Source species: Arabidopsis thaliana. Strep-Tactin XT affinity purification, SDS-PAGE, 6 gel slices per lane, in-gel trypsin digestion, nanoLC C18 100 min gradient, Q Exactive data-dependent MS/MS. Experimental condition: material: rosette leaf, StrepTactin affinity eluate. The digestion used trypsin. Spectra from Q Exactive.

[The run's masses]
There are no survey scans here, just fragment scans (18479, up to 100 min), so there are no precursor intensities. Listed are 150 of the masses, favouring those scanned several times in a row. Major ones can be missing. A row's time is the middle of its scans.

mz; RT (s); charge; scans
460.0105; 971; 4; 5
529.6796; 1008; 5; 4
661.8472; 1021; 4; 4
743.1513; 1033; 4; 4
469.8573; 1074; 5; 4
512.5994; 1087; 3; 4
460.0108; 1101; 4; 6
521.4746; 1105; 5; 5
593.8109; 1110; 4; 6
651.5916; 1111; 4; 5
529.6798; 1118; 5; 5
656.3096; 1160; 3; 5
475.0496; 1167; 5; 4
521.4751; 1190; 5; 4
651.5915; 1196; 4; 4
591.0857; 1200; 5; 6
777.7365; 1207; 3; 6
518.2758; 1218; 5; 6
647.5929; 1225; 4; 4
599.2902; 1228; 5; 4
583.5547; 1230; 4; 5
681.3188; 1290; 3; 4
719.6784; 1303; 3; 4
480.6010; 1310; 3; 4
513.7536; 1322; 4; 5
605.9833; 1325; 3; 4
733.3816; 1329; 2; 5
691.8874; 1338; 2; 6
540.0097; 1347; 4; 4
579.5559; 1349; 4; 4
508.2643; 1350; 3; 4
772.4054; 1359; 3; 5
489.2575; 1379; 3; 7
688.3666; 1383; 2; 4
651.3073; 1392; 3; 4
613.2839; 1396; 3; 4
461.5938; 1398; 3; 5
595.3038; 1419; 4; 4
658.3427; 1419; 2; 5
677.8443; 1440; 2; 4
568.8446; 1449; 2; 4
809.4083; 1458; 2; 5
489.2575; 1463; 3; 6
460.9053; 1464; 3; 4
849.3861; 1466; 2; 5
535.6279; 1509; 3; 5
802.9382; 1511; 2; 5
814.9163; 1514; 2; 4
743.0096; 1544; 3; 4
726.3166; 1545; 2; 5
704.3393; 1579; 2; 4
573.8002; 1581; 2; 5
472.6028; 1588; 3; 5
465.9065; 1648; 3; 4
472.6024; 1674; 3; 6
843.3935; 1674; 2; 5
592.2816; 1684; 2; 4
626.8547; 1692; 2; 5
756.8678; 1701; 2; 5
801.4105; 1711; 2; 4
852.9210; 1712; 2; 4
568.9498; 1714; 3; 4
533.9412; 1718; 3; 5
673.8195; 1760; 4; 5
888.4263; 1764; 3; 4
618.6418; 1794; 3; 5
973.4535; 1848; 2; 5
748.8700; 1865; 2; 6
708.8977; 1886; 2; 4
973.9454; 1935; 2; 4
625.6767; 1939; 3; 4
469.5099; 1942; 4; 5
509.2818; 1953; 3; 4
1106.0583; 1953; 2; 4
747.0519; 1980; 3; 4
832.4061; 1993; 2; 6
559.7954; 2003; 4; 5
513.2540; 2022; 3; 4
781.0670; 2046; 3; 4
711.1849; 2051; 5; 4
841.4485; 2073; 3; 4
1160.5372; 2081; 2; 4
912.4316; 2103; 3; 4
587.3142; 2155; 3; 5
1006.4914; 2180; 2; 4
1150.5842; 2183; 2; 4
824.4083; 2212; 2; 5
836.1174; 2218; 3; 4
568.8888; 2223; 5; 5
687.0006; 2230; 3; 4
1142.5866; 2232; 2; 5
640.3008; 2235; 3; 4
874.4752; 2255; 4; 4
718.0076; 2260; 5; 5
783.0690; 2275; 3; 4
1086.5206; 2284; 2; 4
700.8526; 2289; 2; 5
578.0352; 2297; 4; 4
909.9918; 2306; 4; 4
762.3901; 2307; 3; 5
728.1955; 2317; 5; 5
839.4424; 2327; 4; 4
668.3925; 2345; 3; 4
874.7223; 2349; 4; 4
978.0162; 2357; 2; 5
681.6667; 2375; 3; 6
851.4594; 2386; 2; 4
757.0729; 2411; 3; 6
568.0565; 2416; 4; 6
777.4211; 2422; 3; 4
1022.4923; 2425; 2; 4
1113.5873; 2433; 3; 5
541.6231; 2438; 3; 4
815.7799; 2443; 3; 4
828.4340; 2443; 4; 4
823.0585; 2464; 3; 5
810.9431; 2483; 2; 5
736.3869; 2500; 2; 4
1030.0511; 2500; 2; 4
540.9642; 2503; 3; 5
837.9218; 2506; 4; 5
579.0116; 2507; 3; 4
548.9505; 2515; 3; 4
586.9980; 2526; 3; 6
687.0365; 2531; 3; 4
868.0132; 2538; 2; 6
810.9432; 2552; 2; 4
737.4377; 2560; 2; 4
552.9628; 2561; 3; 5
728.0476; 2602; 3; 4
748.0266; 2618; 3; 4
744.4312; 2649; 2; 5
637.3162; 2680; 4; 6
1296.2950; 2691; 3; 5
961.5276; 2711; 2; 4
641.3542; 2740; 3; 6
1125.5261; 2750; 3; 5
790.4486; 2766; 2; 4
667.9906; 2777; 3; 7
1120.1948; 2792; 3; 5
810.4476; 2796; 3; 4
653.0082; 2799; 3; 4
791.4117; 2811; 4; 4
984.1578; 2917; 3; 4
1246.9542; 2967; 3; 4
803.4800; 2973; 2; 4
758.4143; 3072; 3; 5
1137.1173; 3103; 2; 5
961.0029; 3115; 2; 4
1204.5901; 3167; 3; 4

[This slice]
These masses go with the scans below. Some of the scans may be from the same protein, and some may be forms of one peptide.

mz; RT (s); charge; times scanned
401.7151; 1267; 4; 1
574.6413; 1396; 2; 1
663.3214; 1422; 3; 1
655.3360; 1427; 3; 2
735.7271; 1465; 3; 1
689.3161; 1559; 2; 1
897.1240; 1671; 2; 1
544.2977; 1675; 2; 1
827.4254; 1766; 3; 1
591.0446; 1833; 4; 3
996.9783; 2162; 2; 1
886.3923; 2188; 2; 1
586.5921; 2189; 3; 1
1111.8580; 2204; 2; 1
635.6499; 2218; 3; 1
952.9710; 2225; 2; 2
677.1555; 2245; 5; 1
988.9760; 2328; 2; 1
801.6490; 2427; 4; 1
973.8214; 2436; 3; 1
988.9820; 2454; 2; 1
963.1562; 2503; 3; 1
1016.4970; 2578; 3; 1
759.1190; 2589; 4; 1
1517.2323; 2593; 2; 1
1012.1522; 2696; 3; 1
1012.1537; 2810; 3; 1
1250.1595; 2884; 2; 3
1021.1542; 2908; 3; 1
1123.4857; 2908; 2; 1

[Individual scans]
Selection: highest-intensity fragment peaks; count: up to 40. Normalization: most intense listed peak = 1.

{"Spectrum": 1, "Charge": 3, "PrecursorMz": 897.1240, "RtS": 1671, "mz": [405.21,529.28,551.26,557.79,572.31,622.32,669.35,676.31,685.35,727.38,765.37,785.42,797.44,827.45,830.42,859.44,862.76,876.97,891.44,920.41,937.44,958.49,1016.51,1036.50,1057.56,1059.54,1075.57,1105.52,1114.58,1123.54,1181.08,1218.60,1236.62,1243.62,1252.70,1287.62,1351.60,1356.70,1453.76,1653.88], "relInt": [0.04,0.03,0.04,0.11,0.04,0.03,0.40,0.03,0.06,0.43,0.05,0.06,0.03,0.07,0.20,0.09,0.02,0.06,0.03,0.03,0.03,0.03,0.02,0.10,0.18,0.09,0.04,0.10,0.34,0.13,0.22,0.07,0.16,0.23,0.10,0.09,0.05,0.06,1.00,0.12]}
Peak assignments: y5+ at 669.35, y6+ +K at 797.44, y8+ +PY at 1057.56, y8++ at 529.28, y9+ +G at 1114.58, y9++ at 557.79, y10+ +E at 1243.62, y10++ at 622.32, y11+ +I at 1356.70, y12+ +P at 1453.76, y12++ at 727.38, y14+ +SI at 1653.88, y14++ at 827.45, y15++ +V at 876.97, y16++ +Y at 958.49, y20++ at 1181.08, y21+++ +K at 830.42, y22+++ +S at 859.44, b5+ at 572.31, b8+ +SDY at 937.44, b9+ +V at 1036.50, b10+ +S at 1123.54, b11+ +I at 1236.62, b19++ at 1059.54, b8-NH3+ at 920.41, b10-H2O+ at 1105.52, b11-H2O+ at 1218.60, parent-NH3+++ at 891.44
Leading candidate: LSKDQSDYVSIPIEGPYKPPHYR [99%]
From: Adenosylhomocysteinase 1 (SAHH1, O23255)

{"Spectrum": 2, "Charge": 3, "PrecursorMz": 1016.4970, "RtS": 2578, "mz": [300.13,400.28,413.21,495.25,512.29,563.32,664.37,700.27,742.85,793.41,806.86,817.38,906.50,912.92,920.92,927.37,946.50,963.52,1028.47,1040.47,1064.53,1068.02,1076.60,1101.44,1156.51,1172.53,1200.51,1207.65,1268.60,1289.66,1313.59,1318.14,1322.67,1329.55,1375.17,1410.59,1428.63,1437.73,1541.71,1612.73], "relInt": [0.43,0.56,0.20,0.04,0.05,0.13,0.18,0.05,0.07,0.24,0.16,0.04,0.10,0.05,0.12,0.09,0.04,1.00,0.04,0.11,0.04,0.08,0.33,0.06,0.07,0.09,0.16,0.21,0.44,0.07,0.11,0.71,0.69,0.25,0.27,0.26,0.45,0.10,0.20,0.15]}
Peak assignments: y5+ at 563.32, y6+ +T at 664.37, y7+ +E at 793.41, y8+ +L at 906.50, y9+ +G at 963.52, y10+ +L at 1076.60, y11+ +M at 1207.65, y12+ +D at 1322.67, y19++ at 1068.02, y22++ +C[Propionamide]NI at 1268.60, y23++ +V at 1318.14, b3+ +NNA at 300.13, b5+ +IV at 512.29, b14+ at 1612.73, b14++ at 806.86, b16++ +ID at 920.92, y9-NH3+ at 946.50
Leading candidate: NNAIVC[Propionamide]NIGHFDNEIDMLGLETYPGVK [70%]; else other [30%]
From: Adenosylhomocysteinase 1 (SAHH1, O23255) (or a close relative), if the peptide is right

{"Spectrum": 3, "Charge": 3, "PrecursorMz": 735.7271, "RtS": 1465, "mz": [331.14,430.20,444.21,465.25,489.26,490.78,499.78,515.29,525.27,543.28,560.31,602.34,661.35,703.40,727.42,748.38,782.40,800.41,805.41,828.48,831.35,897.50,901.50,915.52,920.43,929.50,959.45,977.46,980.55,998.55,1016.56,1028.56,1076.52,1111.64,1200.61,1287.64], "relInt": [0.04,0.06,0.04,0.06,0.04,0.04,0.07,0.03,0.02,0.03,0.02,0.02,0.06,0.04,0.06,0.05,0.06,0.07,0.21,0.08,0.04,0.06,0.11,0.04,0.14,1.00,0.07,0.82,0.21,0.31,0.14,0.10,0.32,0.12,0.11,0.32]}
Peak assignments: y5+ at 560.31, y6+ +T at 661.35, y7+ +S at 748.38, y8+ +G at 805.41, y9+ +D at 920.43, y10+ +G at 977.46, y11+ +V at 1076.52, b7+ at 828.48, b8+ +S at 915.52, b9+ +T at 1016.56, y5-NH3+ at 543.28, y10-H2O+ at 959.45, b8-H2O+ at 897.50, b9-H2O+ at 998.55, b9-H2O++ at 499.78, b10-H2O+ at 1111.64
Leading candidate: [Carbamidomethyl]-VVLTKETSTIVGDGSTQDAVK [45%]; else VVLTK[Carbamidomethyl]ETSTIVGDGSTQDAVK [20%]; else VVLTKE[Carbamidomethyl]TSTIVGDGSTQDAVK [5%]; else other [30%]
From: Chaperonin 60 subunit beta 1, chloroplastic (CPN60B1, P21240), if the peptide is right

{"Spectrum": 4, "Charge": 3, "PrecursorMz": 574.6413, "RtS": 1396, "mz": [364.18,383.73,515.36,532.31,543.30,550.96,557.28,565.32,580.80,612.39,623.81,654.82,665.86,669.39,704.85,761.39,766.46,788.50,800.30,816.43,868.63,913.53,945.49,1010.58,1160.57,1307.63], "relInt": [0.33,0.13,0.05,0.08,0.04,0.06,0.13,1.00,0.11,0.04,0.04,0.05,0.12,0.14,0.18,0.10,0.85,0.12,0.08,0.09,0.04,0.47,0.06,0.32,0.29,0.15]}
Peak assignments: y5+ at 532.31, y7+ +FH at 816.43, y8+ +E at 945.49, y10+ +SQ at 1160.57, y10++ at 580.80, y11+ +F at 1307.63, y12++ +T at 704.85, y13++ +L at 761.39, b11++ at 623.81
Leading candidate: AKLTFSQEFHGNITK with an M+1 precursor [99%]
From: AP-4 complex subunit mu (AP4M, Q9SB50)

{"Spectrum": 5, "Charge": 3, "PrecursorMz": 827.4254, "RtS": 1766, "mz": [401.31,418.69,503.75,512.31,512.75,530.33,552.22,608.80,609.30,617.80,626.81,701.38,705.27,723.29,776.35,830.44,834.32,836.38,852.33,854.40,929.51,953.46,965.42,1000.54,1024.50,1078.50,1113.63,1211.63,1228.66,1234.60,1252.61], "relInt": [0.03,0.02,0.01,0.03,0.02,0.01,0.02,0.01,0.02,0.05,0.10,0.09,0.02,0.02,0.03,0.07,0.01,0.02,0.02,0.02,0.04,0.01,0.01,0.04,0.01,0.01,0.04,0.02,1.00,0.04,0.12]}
Peak assignments: y10+ at 1228.66, b11+ at 1024.50, b13+ +LD at 1252.61, y10-NH3+ at 1211.63, b13-H2O+ at 1234.60
Leading candidate: SSLGLSPPGNNLDELLHGNFDRK [55%]; else other [45%]
From: RAF-like serine/threonine-protein kinase 24 (RAF24, O64768), if the peptide is right

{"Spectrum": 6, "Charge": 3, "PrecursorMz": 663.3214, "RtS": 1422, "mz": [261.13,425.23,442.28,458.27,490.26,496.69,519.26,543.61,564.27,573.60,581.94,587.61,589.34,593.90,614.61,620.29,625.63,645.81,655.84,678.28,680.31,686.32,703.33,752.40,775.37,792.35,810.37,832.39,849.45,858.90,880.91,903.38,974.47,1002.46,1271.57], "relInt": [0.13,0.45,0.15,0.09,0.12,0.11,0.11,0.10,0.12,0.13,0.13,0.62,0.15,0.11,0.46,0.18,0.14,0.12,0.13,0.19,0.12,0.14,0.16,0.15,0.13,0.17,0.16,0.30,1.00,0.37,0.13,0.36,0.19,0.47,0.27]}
Peak assignments: y5+ at 490.26, y6+ +V at 589.34, y7+ +Y at 752.40, y8+ +P at 849.45, y8++ at 425.23, y12++ at 655.84, y15++ +D[Cation:Al]VD at 832.39, y16++ +P at 880.91, y16+++ at 587.61, b6+ at 678.28, b8+ +PQ at 903.38, b9+ +V at 1002.46
Leading candidate: INPDVDPQVHPYVATGNK with an aluminium ion in place of three protons (+23.958 Da); the site is not settled [90%]
From: Diaminopimelate decarboxylase 1, chloroplastic (LYSA1, Q949X7) (or a close relative)

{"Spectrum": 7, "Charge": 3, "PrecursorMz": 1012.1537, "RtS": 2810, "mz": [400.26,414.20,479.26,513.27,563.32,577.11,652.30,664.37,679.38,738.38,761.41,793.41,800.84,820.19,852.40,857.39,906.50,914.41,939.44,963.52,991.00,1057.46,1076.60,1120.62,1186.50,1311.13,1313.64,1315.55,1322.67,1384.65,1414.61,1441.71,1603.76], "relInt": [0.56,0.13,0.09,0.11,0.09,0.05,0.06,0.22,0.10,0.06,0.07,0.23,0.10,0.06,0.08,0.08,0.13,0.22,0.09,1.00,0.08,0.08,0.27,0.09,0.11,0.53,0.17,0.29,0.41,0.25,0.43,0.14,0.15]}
Peak assignments: y4+ at 400.26, y5+ +Y at 563.32, y6+ +T at 664.37, y7+ +E at 793.41, y8+ +L at 906.50, y9+ +G at 963.52, y10+ +L at 1076.60, y12+ +DM at 1322.67, y23++ at 1311.13, b4+ at 414.20, b5+ +V at 513.27, b16++ at 914.41, b9-H2O+ at 939.44
Leading candidate: N[Deamidated]NAIVC[Carbamidomethyl]NIGHFDNEIDMLGLETYPGVK [50%]; else NN[Deamidated]AIVC[Carbamidomethyl]NIGHFDNEIDMLGLETYPGVK [40%]
From: Adenosylhomocysteinase 1 (SAHH1, O23255) (or a close relative)

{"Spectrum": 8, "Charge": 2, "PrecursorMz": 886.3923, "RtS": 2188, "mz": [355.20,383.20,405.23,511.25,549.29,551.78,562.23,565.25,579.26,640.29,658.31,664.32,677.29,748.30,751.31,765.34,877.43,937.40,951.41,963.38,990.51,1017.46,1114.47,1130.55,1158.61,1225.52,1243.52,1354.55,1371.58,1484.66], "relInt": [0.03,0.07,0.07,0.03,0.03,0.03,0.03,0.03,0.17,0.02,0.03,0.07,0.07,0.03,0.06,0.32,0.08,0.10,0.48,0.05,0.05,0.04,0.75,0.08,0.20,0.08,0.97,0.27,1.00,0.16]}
Peak assignments: y4+ at 579.26, y5+ +W at 765.34, y6+ +W at 951.41, y7+ +Y at 1114.47, y8+ +E at 1243.52, y9+ +Q at 1371.58, y10+ +L at 1484.66, b6+ at 658.31, y4-NH3+ at 562.23, y5-NH3+ at 748.30, y8-H2O+ at 1225.52, y9-NH3+ at 1354.55, y9-H2O++ at 677.29, b5-H2O+ at 511.25, b6-H2O+ at 640.29
Leading candidate: GETLQEYWWC[Carbamidomethyl]TE[Methyl]R [70%]; else GETLQEYWWC[Carbamidomethyl]TER[Methyl] [15%]
From: Adenosylhomocysteinase 1 (SAHH1, O23255) (or a close relative)

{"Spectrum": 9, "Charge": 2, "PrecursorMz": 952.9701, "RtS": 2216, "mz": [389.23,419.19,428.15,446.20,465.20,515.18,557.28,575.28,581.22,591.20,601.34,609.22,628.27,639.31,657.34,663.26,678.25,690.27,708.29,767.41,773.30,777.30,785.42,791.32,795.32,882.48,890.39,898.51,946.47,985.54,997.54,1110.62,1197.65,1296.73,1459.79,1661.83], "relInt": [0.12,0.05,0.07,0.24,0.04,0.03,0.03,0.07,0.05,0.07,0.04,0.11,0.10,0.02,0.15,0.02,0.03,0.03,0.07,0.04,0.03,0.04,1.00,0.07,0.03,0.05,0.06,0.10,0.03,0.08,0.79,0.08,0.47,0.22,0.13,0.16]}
Peak assignments: y5+ at 601.34, y9+ at 997.54, y10+ +I at 1110.62, y11+ +S at 1197.65, y12+ +V at 1296.73, y13+ +Y at 1459.79, y15+ +SD at 1661.83, b5+ at 609.22, b6+ +V at 708.29, b7+ +S at 795.32, y8-H2O+ at 882.48, b4-H2O+ at 428.15, b5-H2O+ at 591.20, b6-H2O+ at 690.27, b8-H2O+ at 890.39, a5+ at 581.22, int. SDYV at 465.20
Leading candidate: DQSDYVSIPIEGPYKPP [90%]
From: Adenosylhomocysteinase 1 (SAHH1, O23255)

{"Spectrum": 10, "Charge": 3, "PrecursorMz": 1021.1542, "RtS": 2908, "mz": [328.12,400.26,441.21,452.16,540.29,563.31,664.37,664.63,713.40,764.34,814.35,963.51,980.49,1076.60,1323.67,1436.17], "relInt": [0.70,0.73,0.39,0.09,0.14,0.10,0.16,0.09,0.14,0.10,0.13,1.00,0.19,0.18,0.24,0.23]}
Peak assignments: y4+ at 400.26, y5+ +Y at 563.31, y6+ +T at 664.37, y9+ +GLE at 963.51, y10+ +L at 1076.60, b3+ +[Formyl]-NNA at 328.12, b4+ +I at 441.21, b5+ +V at 540.29, b7+ +C[Carbamidomethyl]N at 814.35
Leading candidate: [Formyl]-NNAIVC[Carbamidomethyl]NIGHFDNEIDMLGLETYPGVK [40%]; else other [60%]
From: Adenosylhomocysteinase 1 (SAHH1, O23255) (or a close relative), if the peptide is right

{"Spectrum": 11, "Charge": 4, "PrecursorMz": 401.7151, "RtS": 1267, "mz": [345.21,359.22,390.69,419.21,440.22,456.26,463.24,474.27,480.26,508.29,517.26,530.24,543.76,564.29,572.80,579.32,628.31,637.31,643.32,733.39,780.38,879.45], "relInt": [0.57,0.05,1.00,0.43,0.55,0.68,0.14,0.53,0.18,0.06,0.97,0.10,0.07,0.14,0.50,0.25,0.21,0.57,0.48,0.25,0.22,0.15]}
Peak assignments: y4+ at 474.27, b5+ at 530.24, b6+ +I at 643.32, b7+ +H at 780.38, b7++ at 390.69, b8+ +V at 879.45, b8++ at 440.22, b10++ +PG at 517.26, y4-H2O+ at 456.26
Leading candidate: YHASAIHVPGPEVAR [90%]
From: Nitrilase 1 (NIT1, P32961)

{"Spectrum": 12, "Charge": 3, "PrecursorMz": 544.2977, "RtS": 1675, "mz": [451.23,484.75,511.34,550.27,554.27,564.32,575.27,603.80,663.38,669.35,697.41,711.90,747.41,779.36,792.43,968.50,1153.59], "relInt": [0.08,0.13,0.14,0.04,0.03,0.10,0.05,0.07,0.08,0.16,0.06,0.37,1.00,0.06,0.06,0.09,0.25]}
Peak assignments: y3+ +FER at 451.23, y4+ +L at 564.32, y5+ +V at 663.38, y6+ +E at 792.43, y9+ +PTY at 1153.59, y11++ +LR at 711.90, y12++ +A at 747.41, b8+ at 968.50, b8++ at 484.75
Leading candidate: HALRPTYEVLFER [99%]
From: At4g04320 (Q66GJ2)

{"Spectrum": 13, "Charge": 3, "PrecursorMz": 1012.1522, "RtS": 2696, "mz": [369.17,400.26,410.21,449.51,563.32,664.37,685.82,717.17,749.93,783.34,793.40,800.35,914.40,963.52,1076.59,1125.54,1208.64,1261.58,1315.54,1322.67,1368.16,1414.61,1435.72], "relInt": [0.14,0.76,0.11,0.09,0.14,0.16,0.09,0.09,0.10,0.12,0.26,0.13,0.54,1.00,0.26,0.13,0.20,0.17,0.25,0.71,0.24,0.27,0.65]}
Peak assignments: y4+ at 400.26, y5+ +Y at 563.32, y6+ +T at 664.37, y7+ +E at 793.40, y9+ +GL at 963.52, y10+ +L at 1076.59, y12+ +DM at 1322.67, y22++ at 1261.58, b14++ at 800.35, b16++ +ID at 914.40
Leading candidate: NN[Deamidated]AIVC[Carbamidomethyl]NIGHFDNEIDMLGLETYPGVK [20%]; else NNAIVC[Carbamidomethyl]N[Deamidated]IGHFDNEIDMLGLETYPGVK [20%]; else N[Deamidated]NAIVC[Carbamidomethyl]NIGHFDNEIDMLGLETYPGVK [20%]; else NNAIVC[Carbamidomethyl]NIGHFDN[Deamidated]EIDMLGLETYPGVK [20%]; else other [20%]
From: Adenosylhomocysteinase 1 (SAHH1, O23255) (or a close relative), if the peptide is right

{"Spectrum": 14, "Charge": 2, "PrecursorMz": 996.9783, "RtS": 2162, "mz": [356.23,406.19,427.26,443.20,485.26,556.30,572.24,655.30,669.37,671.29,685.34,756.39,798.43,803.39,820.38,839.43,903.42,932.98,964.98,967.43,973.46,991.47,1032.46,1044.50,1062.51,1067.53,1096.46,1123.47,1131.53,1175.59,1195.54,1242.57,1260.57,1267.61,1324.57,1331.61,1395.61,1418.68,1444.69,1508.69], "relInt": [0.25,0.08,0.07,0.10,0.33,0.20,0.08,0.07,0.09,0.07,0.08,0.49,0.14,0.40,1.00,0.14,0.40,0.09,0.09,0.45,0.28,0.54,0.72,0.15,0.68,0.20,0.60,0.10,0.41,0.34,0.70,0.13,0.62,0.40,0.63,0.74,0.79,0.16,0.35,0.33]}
Peak assignments: y3+ +AC[Carbamidomethyl]R at 406.19, y7+ at 820.38, y8+ +M[Oxidation] at 967.43, y9+ +E at 1096.46, y10+ +V at 1195.54, y11+ +E at 1324.57, y12+ +A at 1395.61, y13+ +L at 1508.69, b4+ at 485.26, b6+ +LA at 669.37, b7+ +E at 798.43, y7-CH4SO+ at 756.39, y8-CH4SO+ at 903.42, y9-CH4SO+ at 1032.46, y10-CH4SO+ at 1131.53, y11-CH4SO+ at 1260.57, y12-CH4SO+ at 1331.61, y13-CH4SO+ at 1444.69, parent-CH4SO++ at 964.98, int. LELA at 427.26
Leading candidate: LELELAEVEM[Oxidation]PGLM[Oxidation]AC[Carbamidomethyl]R [99%]
From: Adenosylhomocysteinase 1 (SAHH1, O23255)

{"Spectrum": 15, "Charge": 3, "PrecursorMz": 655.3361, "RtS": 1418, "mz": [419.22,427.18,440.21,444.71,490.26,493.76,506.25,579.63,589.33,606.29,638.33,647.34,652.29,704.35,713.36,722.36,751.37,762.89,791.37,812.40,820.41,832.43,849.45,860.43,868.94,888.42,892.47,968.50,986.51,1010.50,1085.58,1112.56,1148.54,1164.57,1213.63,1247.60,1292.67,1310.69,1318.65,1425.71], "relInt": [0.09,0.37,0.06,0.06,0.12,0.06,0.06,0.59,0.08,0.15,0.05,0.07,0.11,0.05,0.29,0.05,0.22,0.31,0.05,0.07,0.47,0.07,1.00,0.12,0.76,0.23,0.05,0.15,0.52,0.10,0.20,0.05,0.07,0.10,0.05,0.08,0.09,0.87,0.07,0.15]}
Compared with scan 6, the neutral mass is about 23.96 Da lighter. Recurring here: scan 6's y5+, y6+ and y8+. Shifted by that mass, divided by the ion's charge: scan 6's y15++ to 820.41, y16++ to 868.94, y16+++ to 579.63.
Peak assignments: y5+ at 490.26, y6+ +V at 589.33, y8+ +PY at 849.45, y9+ +H at 986.51, y9++ at 493.76, y10+ +V at 1085.58, y11+ +Q at 1213.63, y12+ +P at 1310.69, y13+ +D at 1425.71, y13++ at 713.36, y14++ +V at 762.89, y15++ +D at 820.41, y16++ +P at 868.94, y16+++ at 579.63, b4+ at 440.21, b7+ +VDP at 751.37, y8-NH3+ at 832.43, y9-H2O+ at 968.50, y12-H2O+ at 1292.67, y12-NH3++ at 647.34, y13-H2O++ at 704.35, int. PDVD at 427.18, int. PDVDPQ at 652.29, int. PQVHPY at 722.36
Leading candidate: INPDVDPQVHPYVATGNK [99%]
From: Diaminopimelate decarboxylase 1, chloroplastic (LYSA1, Q949X7) (or a close relative)

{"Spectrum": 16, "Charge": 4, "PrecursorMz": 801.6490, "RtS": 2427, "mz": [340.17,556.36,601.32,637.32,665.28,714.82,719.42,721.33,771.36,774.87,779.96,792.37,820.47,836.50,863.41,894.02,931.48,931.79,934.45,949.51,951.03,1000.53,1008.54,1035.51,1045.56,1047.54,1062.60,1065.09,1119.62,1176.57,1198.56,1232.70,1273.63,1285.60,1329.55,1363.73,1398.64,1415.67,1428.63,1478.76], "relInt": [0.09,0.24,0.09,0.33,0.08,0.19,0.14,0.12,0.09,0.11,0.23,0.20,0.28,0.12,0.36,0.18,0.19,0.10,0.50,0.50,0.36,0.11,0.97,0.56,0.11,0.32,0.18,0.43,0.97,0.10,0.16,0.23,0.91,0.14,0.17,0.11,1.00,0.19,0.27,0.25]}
Peak assignments: no assignments
Leading candidate: unknown

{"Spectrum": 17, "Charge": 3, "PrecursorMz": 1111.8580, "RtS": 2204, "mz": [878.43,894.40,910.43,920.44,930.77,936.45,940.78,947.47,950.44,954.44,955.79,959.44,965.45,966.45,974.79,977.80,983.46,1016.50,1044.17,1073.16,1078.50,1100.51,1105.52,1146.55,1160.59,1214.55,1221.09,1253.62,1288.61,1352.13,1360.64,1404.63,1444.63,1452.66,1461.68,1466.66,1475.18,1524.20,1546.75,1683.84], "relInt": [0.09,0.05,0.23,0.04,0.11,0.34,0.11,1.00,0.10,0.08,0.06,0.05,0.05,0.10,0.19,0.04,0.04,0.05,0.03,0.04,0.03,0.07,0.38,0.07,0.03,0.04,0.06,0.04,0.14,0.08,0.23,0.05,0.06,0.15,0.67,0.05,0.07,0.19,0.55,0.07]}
Peak assignments: no assignments
Leading candidate: no reliable match

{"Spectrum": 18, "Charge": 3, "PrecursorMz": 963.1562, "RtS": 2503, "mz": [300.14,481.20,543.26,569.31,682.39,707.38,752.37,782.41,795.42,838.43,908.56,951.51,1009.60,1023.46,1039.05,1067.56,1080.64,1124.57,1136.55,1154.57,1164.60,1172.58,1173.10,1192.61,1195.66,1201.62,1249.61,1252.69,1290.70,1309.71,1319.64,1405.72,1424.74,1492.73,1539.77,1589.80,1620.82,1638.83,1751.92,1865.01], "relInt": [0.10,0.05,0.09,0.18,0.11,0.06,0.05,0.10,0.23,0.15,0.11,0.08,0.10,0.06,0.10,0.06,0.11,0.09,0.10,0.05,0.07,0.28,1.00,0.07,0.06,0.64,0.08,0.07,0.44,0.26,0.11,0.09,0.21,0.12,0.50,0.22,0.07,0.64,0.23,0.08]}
Peak assignments: y5+ at 569.31, y6+ +I at 682.39, y8+ +LL at 908.56, y9+ +T at 1009.60, y10+ +A at 1080.64, y11+ +D at 1195.66, y12+ +G at 1252.69, y13+ +G at 1309.71, y14+ +D at 1424.74, y15+ +D at 1539.77, y16+ +V at 1638.83, y17+ +I at 1751.92, y18+ +L at 1865.01, y20++ +PD at 1039.05, y21++ +G at 1067.56, y23++ +GG at 1124.57, y24++ +P at 1173.10, y25++ +G at 1201.62, b5+ at 543.26, b11+ at 1023.46, b12+ +L at 1136.55, b13+ +I at 1249.61, y16-H2O+ at 1620.82, y25-H2O++ at 1192.61, int. PGGGPD at 481.20
Leading candidate: ALDWGPGGGPDLIVDDGGDATLLIHEGVK [99%]
From: Adenosylhomocysteinase 1 (SAHH1, O23255) (or a close relative)

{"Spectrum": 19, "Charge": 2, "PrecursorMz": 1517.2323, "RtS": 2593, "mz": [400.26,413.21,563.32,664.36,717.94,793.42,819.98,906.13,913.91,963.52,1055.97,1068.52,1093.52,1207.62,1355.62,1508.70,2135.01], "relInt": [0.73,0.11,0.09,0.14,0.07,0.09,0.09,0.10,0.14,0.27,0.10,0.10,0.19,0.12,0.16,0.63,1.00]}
Peak assignments: y4+ at 400.26, y5+ +Y at 563.32, y6+ +T at 664.36, y7+ +E at 793.42, y9+ +GL at 963.52, y11+ +ML at 1207.62, y19+ at 2135.01, b10+ at 1093.52, b12+ +FD at 1355.62, b16++ at 913.91, b19-NH3++ at 1055.97, parent-NH3++ at 1508.70
Leading candidate: NNAIVC[Carbamidomethyl]NIGHFDNEIDMLGLETYPGVK [90%]
From: Adenosylhomocysteinase 1 (SAHH1, O23255) (or a close relative)

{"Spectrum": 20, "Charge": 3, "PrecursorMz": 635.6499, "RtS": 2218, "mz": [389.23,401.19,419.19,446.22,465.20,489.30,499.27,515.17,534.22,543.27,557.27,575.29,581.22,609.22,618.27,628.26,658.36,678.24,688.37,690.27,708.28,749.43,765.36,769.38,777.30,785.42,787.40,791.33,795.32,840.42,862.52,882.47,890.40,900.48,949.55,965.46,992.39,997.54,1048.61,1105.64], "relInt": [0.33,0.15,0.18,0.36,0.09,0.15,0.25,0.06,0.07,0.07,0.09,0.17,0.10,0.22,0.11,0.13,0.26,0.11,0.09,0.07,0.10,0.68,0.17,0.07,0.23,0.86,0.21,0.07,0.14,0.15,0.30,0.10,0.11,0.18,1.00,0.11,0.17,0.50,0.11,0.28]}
The same neutral mass as scan 9, in a different charge state and at about the same time. Recurring here: that scan's b5+, b6+, b7+ and y9+.
Peak assignments: y6+ at 658.36, y7+ +E at 787.40, y8+ +I at 900.48, y9+ +P at 997.54, y9++ at 499.27, b5+ at 609.22, b6+ +V at 708.28, b7+ +S at 795.32, y7-H2O+ at 769.38, y8-H2O+ at 882.47, b6-H2O+ at 690.27, b7-H2O+ at 777.30, b8-H2O+ at 890.40, a5+ at 581.22, int. SDYV at 465.20
Leading candidate: DQSDYVSIPIEGPYKPP [90%]
From: Adenosylhomocysteinase 1 (SAHH1, O23255)

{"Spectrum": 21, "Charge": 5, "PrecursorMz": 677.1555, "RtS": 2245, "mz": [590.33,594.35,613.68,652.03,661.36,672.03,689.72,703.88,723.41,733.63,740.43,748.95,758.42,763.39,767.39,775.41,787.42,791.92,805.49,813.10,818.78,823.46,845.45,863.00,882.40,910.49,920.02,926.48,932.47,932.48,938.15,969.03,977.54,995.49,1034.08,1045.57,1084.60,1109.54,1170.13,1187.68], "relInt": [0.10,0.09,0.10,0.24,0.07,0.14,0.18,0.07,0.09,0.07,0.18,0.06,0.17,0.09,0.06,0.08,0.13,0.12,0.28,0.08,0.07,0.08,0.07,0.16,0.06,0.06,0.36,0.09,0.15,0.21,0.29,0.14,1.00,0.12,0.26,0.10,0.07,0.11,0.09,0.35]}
Peak assignments: no assignments
Leading candidate: unidentified

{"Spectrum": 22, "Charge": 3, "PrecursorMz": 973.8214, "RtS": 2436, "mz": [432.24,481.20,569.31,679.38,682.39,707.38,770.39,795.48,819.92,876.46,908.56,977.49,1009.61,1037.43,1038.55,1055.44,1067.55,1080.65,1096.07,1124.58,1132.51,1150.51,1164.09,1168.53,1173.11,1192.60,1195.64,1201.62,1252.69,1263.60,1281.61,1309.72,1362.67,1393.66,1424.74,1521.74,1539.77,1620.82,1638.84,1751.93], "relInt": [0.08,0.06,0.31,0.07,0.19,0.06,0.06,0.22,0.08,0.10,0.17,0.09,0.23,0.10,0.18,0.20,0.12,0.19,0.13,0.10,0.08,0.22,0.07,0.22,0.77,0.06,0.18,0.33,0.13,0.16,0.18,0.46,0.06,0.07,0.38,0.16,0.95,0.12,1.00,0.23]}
Against scan 18, the neutral mass is about 32.00 Da heavier. Shared peaks include scan 18's y14+, y15+, y16+, y17+, y21++, y23++, y24++ and y25++. Shifted by that mass: that scan's b11+ to 1055.44, b12+ to 1168.53, b13+ to 1281.61.
Peak assignments: y4+ at 432.24, y5+ +H at 569.31, y6+ +I at 682.39, y7+ +L at 795.48, y8+ +L at 908.56, y9+ +T at 1009.61, y10+ +A at 1080.65, y12+ +GD at 1252.69, y13+ +G at 1309.72, y14+ +D at 1424.74, y15+ +D at 1539.77, y15++ at 770.39, y16+ +V at 1638.84, y16++ at 819.92, y17+ +I at 1751.93, y17++ at 876.46, y21++ at 1067.55, y22++ +G at 1096.07, y23++ +G at 1124.58, y24++ +P at 1173.11, y25++ +G at 1201.62, b11+ at 1055.44, b12+ +L at 1168.53, b13+ +I at 1281.61, y15-H2O+ at 1521.74, y16-H2O+ at 1620.82, y24-H2O++ at 1164.09, y25-H2O++ at 1192.60, b11-H2O+ at 1037.43, b12-H2O+ at 1150.51, b13-H2O+ at 1263.60, b14-H2O+ at 1362.67, int. PGGGPD at 481.20
Leading candidate: ALDW[Dioxidation]GPGGGPDLIVDDGGDATLLIHEGVK [85%]; else other [15%]
From: Adenosylhomocysteinase 1 (SAHH1, O23255) (or a close relative)

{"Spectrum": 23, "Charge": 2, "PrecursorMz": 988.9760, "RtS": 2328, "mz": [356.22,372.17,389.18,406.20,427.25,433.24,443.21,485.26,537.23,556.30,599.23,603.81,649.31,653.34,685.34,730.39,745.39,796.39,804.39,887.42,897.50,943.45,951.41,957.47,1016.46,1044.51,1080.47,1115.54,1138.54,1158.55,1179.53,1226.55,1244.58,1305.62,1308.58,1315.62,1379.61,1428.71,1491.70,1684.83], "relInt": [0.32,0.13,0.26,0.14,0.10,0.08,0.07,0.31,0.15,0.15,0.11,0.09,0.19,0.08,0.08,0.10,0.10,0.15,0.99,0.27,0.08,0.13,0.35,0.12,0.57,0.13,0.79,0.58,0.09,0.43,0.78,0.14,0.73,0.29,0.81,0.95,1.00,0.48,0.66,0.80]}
Against scan 14, the neutral mass is about 16.00 Da lighter. Recurring here: that scan's b4+. Shifted by that mass: scan 14's y7+ to 804.39, y8+ to 951.41, y9+ to 1080.47, y10+ to 1179.53, y11+ to 1308.58.
Peak assignments: y4+ at 537.23, y7+ +PGL at 804.39, y8+ +M[Oxidation] at 951.41, y9+ +E at 1080.47, y10+ +V at 1179.53, y11+ +E at 1308.58, y12+ +A at 1379.61, b3+ +LEL at 356.22, b4+ +E at 485.26, b8+ at 897.50, y8-CH4SO+ at 887.42, y9-CH4SO+ at 1016.46, y10-CH4SO+ at 1115.54, y11-CH4SO+ at 1244.58, y12-CH4SO+ at 1315.62, y13-CH4SO+ at 1428.71, int. ELE at 372.17, int. LELA at 427.25
Leading candidate: LELELAEVEM[Oxidation]PGLMAC[Carbamidomethyl]R [99%]
From: Adenosylhomocysteinase 1 (SAHH1, O23255)

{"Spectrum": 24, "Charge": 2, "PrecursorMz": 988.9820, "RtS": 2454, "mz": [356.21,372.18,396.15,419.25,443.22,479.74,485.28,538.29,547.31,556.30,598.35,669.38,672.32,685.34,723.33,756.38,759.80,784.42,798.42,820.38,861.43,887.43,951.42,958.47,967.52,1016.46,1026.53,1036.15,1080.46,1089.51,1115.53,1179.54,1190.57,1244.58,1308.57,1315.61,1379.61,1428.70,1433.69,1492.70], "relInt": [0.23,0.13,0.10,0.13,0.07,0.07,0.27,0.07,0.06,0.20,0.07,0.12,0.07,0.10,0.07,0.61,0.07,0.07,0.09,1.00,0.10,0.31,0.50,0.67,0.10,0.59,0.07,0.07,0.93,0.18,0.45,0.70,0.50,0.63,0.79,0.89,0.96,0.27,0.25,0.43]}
The same precursor as scan 23, but 2 min later. A modification may sit on another residue here, which would move the fragments between the two sites. Shared peaks include scan 23's y8+, y9+, y10+, y11+ and y12+.
Peak assignments: y6+ at 723.33, y7+ +P at 820.38, y8+ +M at 951.42, y9+ +E at 1080.46, y10+ +V at 1179.54, y11+ +E at 1308.57, y12+ +A at 1379.61, y13+ +L at 1492.70, b5+ at 598.35, b6+ +A at 669.38, b9+ +EVE at 1026.53, y7-CH4SO+ at 756.38, y8-CH4SO+ at 887.43, y9-CH4SO+ at 1016.46, y10-CH4SO+ at 1115.53, y11-CH4SO+ at 1244.58, y12-CH4SO+ at 1315.61, y13-CH4SO+ at 1428.70, int. ELE at 372.18
Leading candidate: LELELAEVEMPGLM[Oxidation]AC[Carbamidomethyl]R [98%]
From: Adenosylhomocysteinase 1 (SAHH1, O23255)

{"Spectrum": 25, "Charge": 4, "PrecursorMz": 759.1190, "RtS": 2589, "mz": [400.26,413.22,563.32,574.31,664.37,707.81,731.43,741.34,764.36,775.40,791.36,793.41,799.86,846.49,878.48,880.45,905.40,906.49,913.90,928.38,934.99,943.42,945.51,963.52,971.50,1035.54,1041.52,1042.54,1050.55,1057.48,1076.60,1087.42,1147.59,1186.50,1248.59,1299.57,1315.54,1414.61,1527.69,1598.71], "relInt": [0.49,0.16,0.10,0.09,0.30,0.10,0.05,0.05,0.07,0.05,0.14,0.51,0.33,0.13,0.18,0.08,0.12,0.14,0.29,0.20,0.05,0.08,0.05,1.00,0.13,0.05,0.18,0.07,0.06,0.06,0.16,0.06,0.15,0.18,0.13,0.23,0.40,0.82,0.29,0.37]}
The same neutral mass as scan 19, at another charge and at about the same time. Recurring here: that scan's b16++, y4+, y5+, y6+, y7+ and y9+.
Peak assignments: y4+ at 400.26, y5+ +Y at 563.32, y6+ +T at 664.37, y7+ +E at 793.41, y8+ +L at 906.49, y9+ +G at 963.52, y10+ +L at 1076.60, b4+ at 413.22, b14+ at 1598.71, b14++ at 799.86, b16++ +ID at 913.90, y7-H2O+ at 775.40, y9-H2O+ at 945.51, b14-NH3++ at 791.36, b16-NH3++ at 905.40
Leading candidate: NNAIVC[Carbamidomethyl]NIGHFDNEIDMLGLETYPGVK [90%]
From: Adenosylhomocysteinase 1 (SAHH1, O23255) (or a close relative)

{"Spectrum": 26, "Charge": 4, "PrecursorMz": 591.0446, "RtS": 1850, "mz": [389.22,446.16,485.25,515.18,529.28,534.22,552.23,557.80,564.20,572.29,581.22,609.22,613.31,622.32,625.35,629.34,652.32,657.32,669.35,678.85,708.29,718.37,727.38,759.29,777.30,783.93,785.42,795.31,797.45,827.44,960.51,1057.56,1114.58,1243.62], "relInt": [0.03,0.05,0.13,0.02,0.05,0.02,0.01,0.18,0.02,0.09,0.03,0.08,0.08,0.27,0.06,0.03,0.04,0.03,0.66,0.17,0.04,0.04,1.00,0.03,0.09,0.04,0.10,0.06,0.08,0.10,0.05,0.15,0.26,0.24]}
Relative to scan 1, this peptide measures about 328.20 Da lighter. Recurring here: that scan's y8+, y8++, y9+, y9++, y10+, y10++, y12++ and y14++. Shifted by that mass: that scan's b9+ to 708.29 (b6+ here).
Peak assignments: y4+ at 572.29, y5+ +P at 669.35, y6+ +K at 797.45, y7+ +Y at 960.51, y8+ +P at 1057.56, y8++ at 529.28, y9+ +G at 1114.58, y9++ at 557.80, y10+ +E at 1243.62, y10++ at 622.32, y11++ +I at 678.85, y12++ +P at 727.38, y12+++ at 485.25, y13++ +I at 783.93, y14++ +S at 827.44, b4+ at 446.16, b5+ +Y at 609.22, b6+ +V at 708.29, b7+ +S at 795.31, y5-NH3+ at 652.32, y10-H2O++ at 613.31, y12-H2O++ at 718.37, b7-H2O+ at 777.30, a5+ at 581.22, int. PYK at 389.22, int. PIEGPY at 657.32
Leading candidate: DQSDYVSIPIEGPYKPPHYR [99%]
From: Adenosylhomocysteinase 1 (SAHH1, O23255)

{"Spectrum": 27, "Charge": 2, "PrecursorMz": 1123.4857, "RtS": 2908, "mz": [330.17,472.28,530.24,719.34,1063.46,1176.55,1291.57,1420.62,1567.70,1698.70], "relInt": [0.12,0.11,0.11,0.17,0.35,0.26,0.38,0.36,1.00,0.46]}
Peak assignments: y6+ at 719.34, y9+ +TQD at 1063.46, y10+ +L at 1176.55, y11+ +D at 1291.57, y12+ +E at 1420.62, y13+ +F at 1567.70, y14+ +M at 1698.70, b3+ +TDI at 330.17, b5-H2O+ at 530.24
Leading candidate: TDIMSMFEDLTQDDQDSVR [90%]
From: Serine/threonine-protein phosphatase 2A 65 kDa regulatory subunit A gamma isoform (PP2AA3, Q38951)

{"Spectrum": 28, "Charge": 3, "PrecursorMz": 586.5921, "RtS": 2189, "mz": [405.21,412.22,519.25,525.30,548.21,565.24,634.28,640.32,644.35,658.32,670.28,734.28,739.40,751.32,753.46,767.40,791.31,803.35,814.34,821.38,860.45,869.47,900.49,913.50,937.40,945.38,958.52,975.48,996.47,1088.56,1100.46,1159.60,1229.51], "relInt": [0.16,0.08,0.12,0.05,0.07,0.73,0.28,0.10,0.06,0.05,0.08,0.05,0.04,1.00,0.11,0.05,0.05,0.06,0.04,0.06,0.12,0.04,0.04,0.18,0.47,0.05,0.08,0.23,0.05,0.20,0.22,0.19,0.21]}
Peak assignments: y3+ +TER at 405.21, y4+ +C[Carbamidomethyl] at 565.24, y5+ +W at 751.32, y6+ +W at 937.40, y7+ +Y at 1100.46, y8+ +E at 1229.51, b6+ at 658.32, b7+ +Y at 821.38, y4-NH3+ at 548.21, y5-NH3+ at 734.28, y9-H2O++ at 670.28, b7-H2O+ at 803.35
Leading candidate: GETLQEYWWC[Carbamidomethyl]TER [99%]
From: Adenosylhomocysteinase 1 (SAHH1, O23255) (or a close relative)
Probable co-eluting peptide: FLPDKAIDLIDEAGSR [z=3] - y5+ at 519.25, y6+ at 634.28, y8+ at 860.45, b8+ at 900.49, y9+ at 975.48, y10+ at 1088.56, y11+ at 1159.60

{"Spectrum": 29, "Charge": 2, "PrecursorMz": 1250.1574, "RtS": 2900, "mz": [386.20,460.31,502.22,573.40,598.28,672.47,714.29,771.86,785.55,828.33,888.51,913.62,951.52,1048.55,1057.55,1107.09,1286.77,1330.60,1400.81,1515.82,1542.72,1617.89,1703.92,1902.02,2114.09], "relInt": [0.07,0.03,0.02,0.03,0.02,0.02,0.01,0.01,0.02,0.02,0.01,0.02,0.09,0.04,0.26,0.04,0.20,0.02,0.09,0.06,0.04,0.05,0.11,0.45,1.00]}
Peak assignments: y4+ at 460.31, y5+ +L at 573.40, y6+ +V at 672.47, y7+ +I at 785.55, y8+ +Q at 913.62, y11+ +PEF at 1286.77, y12+ +N at 1400.81, y13+ +D at 1515.82, y15+ +ST at 1703.92, y17+ +PT at 1902.02, y17++ at 951.52, y19+ +PD at 2114.09, y19++ at 1057.55, y20++ +V at 1107.09, b4+ at 386.20, b6+ +PD at 598.28, y19-H2O++ at 1048.55
Leading candidate: TGQVPDPTSTDNPEFQIVLSIIK [99%]
From: Adenosylhomocysteinase 1 (SAHH1, O23255)

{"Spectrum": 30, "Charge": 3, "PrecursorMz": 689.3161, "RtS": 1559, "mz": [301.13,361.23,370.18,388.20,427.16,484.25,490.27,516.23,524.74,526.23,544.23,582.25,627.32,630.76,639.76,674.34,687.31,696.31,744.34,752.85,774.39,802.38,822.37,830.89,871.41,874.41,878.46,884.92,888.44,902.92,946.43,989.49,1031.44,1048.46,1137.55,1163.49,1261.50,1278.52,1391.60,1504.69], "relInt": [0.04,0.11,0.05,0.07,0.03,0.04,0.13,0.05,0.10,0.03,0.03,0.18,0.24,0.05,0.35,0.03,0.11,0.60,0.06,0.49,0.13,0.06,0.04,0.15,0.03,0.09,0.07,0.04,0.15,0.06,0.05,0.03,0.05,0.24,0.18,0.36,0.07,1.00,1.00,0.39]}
Peak assignments: y4+ at 490.27, y5+ +H at 627.32, y6+ +F at 774.39, y7+ +N at 888.44, y8+ +C[Carbamidomethyl] at 1048.46, y8++ at 524.74, y9+ +D at 1163.49, y9++ at 582.25, y10+ +D at 1278.52, y10++ at 639.76, y11+ +L at 1391.60, y11++ at 696.31, y12+ +I at 1504.69, y12++ at 752.85, y13++ +V at 802.38, y14++ +G at 830.89, y15++ +S at 874.41, y16++ +G at 902.92, y17++ +S at 946.43, y7-NH3+ at 871.41, y8-NH3+ at 1031.44, y10-NH3+ at 1261.50, y10-H2O++ at 630.76, y11-H2O++ at 687.31, y12-NH3++ at 744.34, y14-NH3++ at 822.37, b7-H2O+ at 544.23
Leading candidate: SSSGSGVILDDC[Carbamidomethyl]NFHESVR [99%]
From: AP-4 complex subunit mu (AP4M, Q9SB50)

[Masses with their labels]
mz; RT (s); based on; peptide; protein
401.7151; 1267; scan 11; YHASAIHVPGPEVAR; NIT1
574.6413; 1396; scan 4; AKLTFSQEFHGNITK with an M+1 precursor; AP4M
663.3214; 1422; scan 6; INPDVDPQVHPYVATGNK, carrying an aluminium ion in place of three protons (+23.958 Da) at an undetermined site; LYSA1 (or a close relative)
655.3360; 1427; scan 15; INPDVDPQVHPYVATGNK; LYSA1 (or a close relative)
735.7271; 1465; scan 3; [Carbamidomethyl]-VVLTKETSTIVGDGSTQDAVK (only a guess); CPN60B1, if the peptide is right
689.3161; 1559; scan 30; SSSGSGVILDDC[Carbamidomethyl]NFHESVR; AP4M
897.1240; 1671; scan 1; LSKDQSDYVSIPIEGPYKPPHYR; SAHH1
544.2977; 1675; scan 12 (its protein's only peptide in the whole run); HALRPTYEVLFER; At4g04320 (Q66GJ2) (rests on one peptide)
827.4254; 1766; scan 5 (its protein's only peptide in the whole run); SSLGLSPPGNNLDELLHGNFDRK (uncertain); RAF24, if the peptide is right (rests on one peptide)
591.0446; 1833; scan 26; DQSDYVSIPIEGPYKPPHYR; SAHH1
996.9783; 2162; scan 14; LELELAEVEM[Oxidation]PGLM[Oxidation]AC[Carbamidomethyl]R; SAHH1
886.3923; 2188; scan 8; GETLQEYWWC[Carbamidomethyl]TE[Methyl]R (site uncertain); SAHH1 (or a close relative)
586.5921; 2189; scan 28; GETLQEYWWC[Carbamidomethyl]TER; SAHH1 (or a close relative)
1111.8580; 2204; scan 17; unknown; -
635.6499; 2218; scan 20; DQSDYVSIPIEGPYKPP; SAHH1
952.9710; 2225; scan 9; DQSDYVSIPIEGPYKPP; SAHH1
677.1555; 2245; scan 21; unknown; -
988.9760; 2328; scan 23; LELELAEVEM[Oxidation]PGLMAC[Carbamidomethyl]R; SAHH1
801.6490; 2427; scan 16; unknown; -
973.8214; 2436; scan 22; ALDW[Dioxidation]GPGGGPDLIVDDGGDATLLIHEGVK; SAHH1 (or a close relative)
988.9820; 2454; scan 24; LELELAEVEMPGLM[Oxidation]AC[Carbamidomethyl]R; SAHH1
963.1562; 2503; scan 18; ALDWGPGGGPDLIVDDGGDATLLIHEGVK; SAHH1 (or a close relative)
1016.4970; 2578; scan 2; NNAIVC[Propionamide]NIGHFDNEIDMLGLETYPGVK (uncertain); SAHH1 (or a close relative), if the peptide is right
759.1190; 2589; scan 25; NNAIVC[Carbamidomethyl]NIGHFDNEIDMLGLETYPGVK; SAHH1 (or a close relative)
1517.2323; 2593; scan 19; NNAIVC[Carbamidomethyl]NIGHFDNEIDMLGLETYPGVK; SAHH1 (or a close relative)
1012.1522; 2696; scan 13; NN[Deamidated]AIVC[Carbamidomethyl]NIGHFDNEIDMLGLETYPGVK (only a guess); SAHH1 (or a close relative), if the peptide is right
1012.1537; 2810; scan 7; N[Deamidated]NAIVC[Carbamidomethyl]NIGHFDNEIDMLGLETYPGVK (site uncertain); SAHH1 (or a close relative)
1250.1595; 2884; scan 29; TGQVPDPTSTDNPEFQIVLSIIK; SAHH1
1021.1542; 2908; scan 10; [Formyl]-NNAIVC[Carbamidomethyl]NIGHFDNEIDMLGLETYPGVK (only a guess); SAHH1 (or a close relative), if the peptide is right
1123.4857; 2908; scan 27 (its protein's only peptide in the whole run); TDIMSMFEDLTQDDQDSVR; PP2AA3 (rests on one peptide)

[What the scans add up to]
- Scans 1, 7, 8, 9, 14, 18, 19, 20, 22, 23, 24, 25, 26, 28 and 29: 8 peptides of Adenosylhomocysteinase 1 (SAHH1, O23255). These scans cover residues 27-43, 111-152, 160-182, 341-367 and 462-484 of its 485 residues. 3 of the peptides could also come from a close relative. Scans 2, 10 and 13 may belong here too.
- Scans 4 and 30: 2 peptides of AP-4 complex subunit mu (AP4M, Q9SB50). These scans cover residues 248-266 and 385-399 of its 451 residues.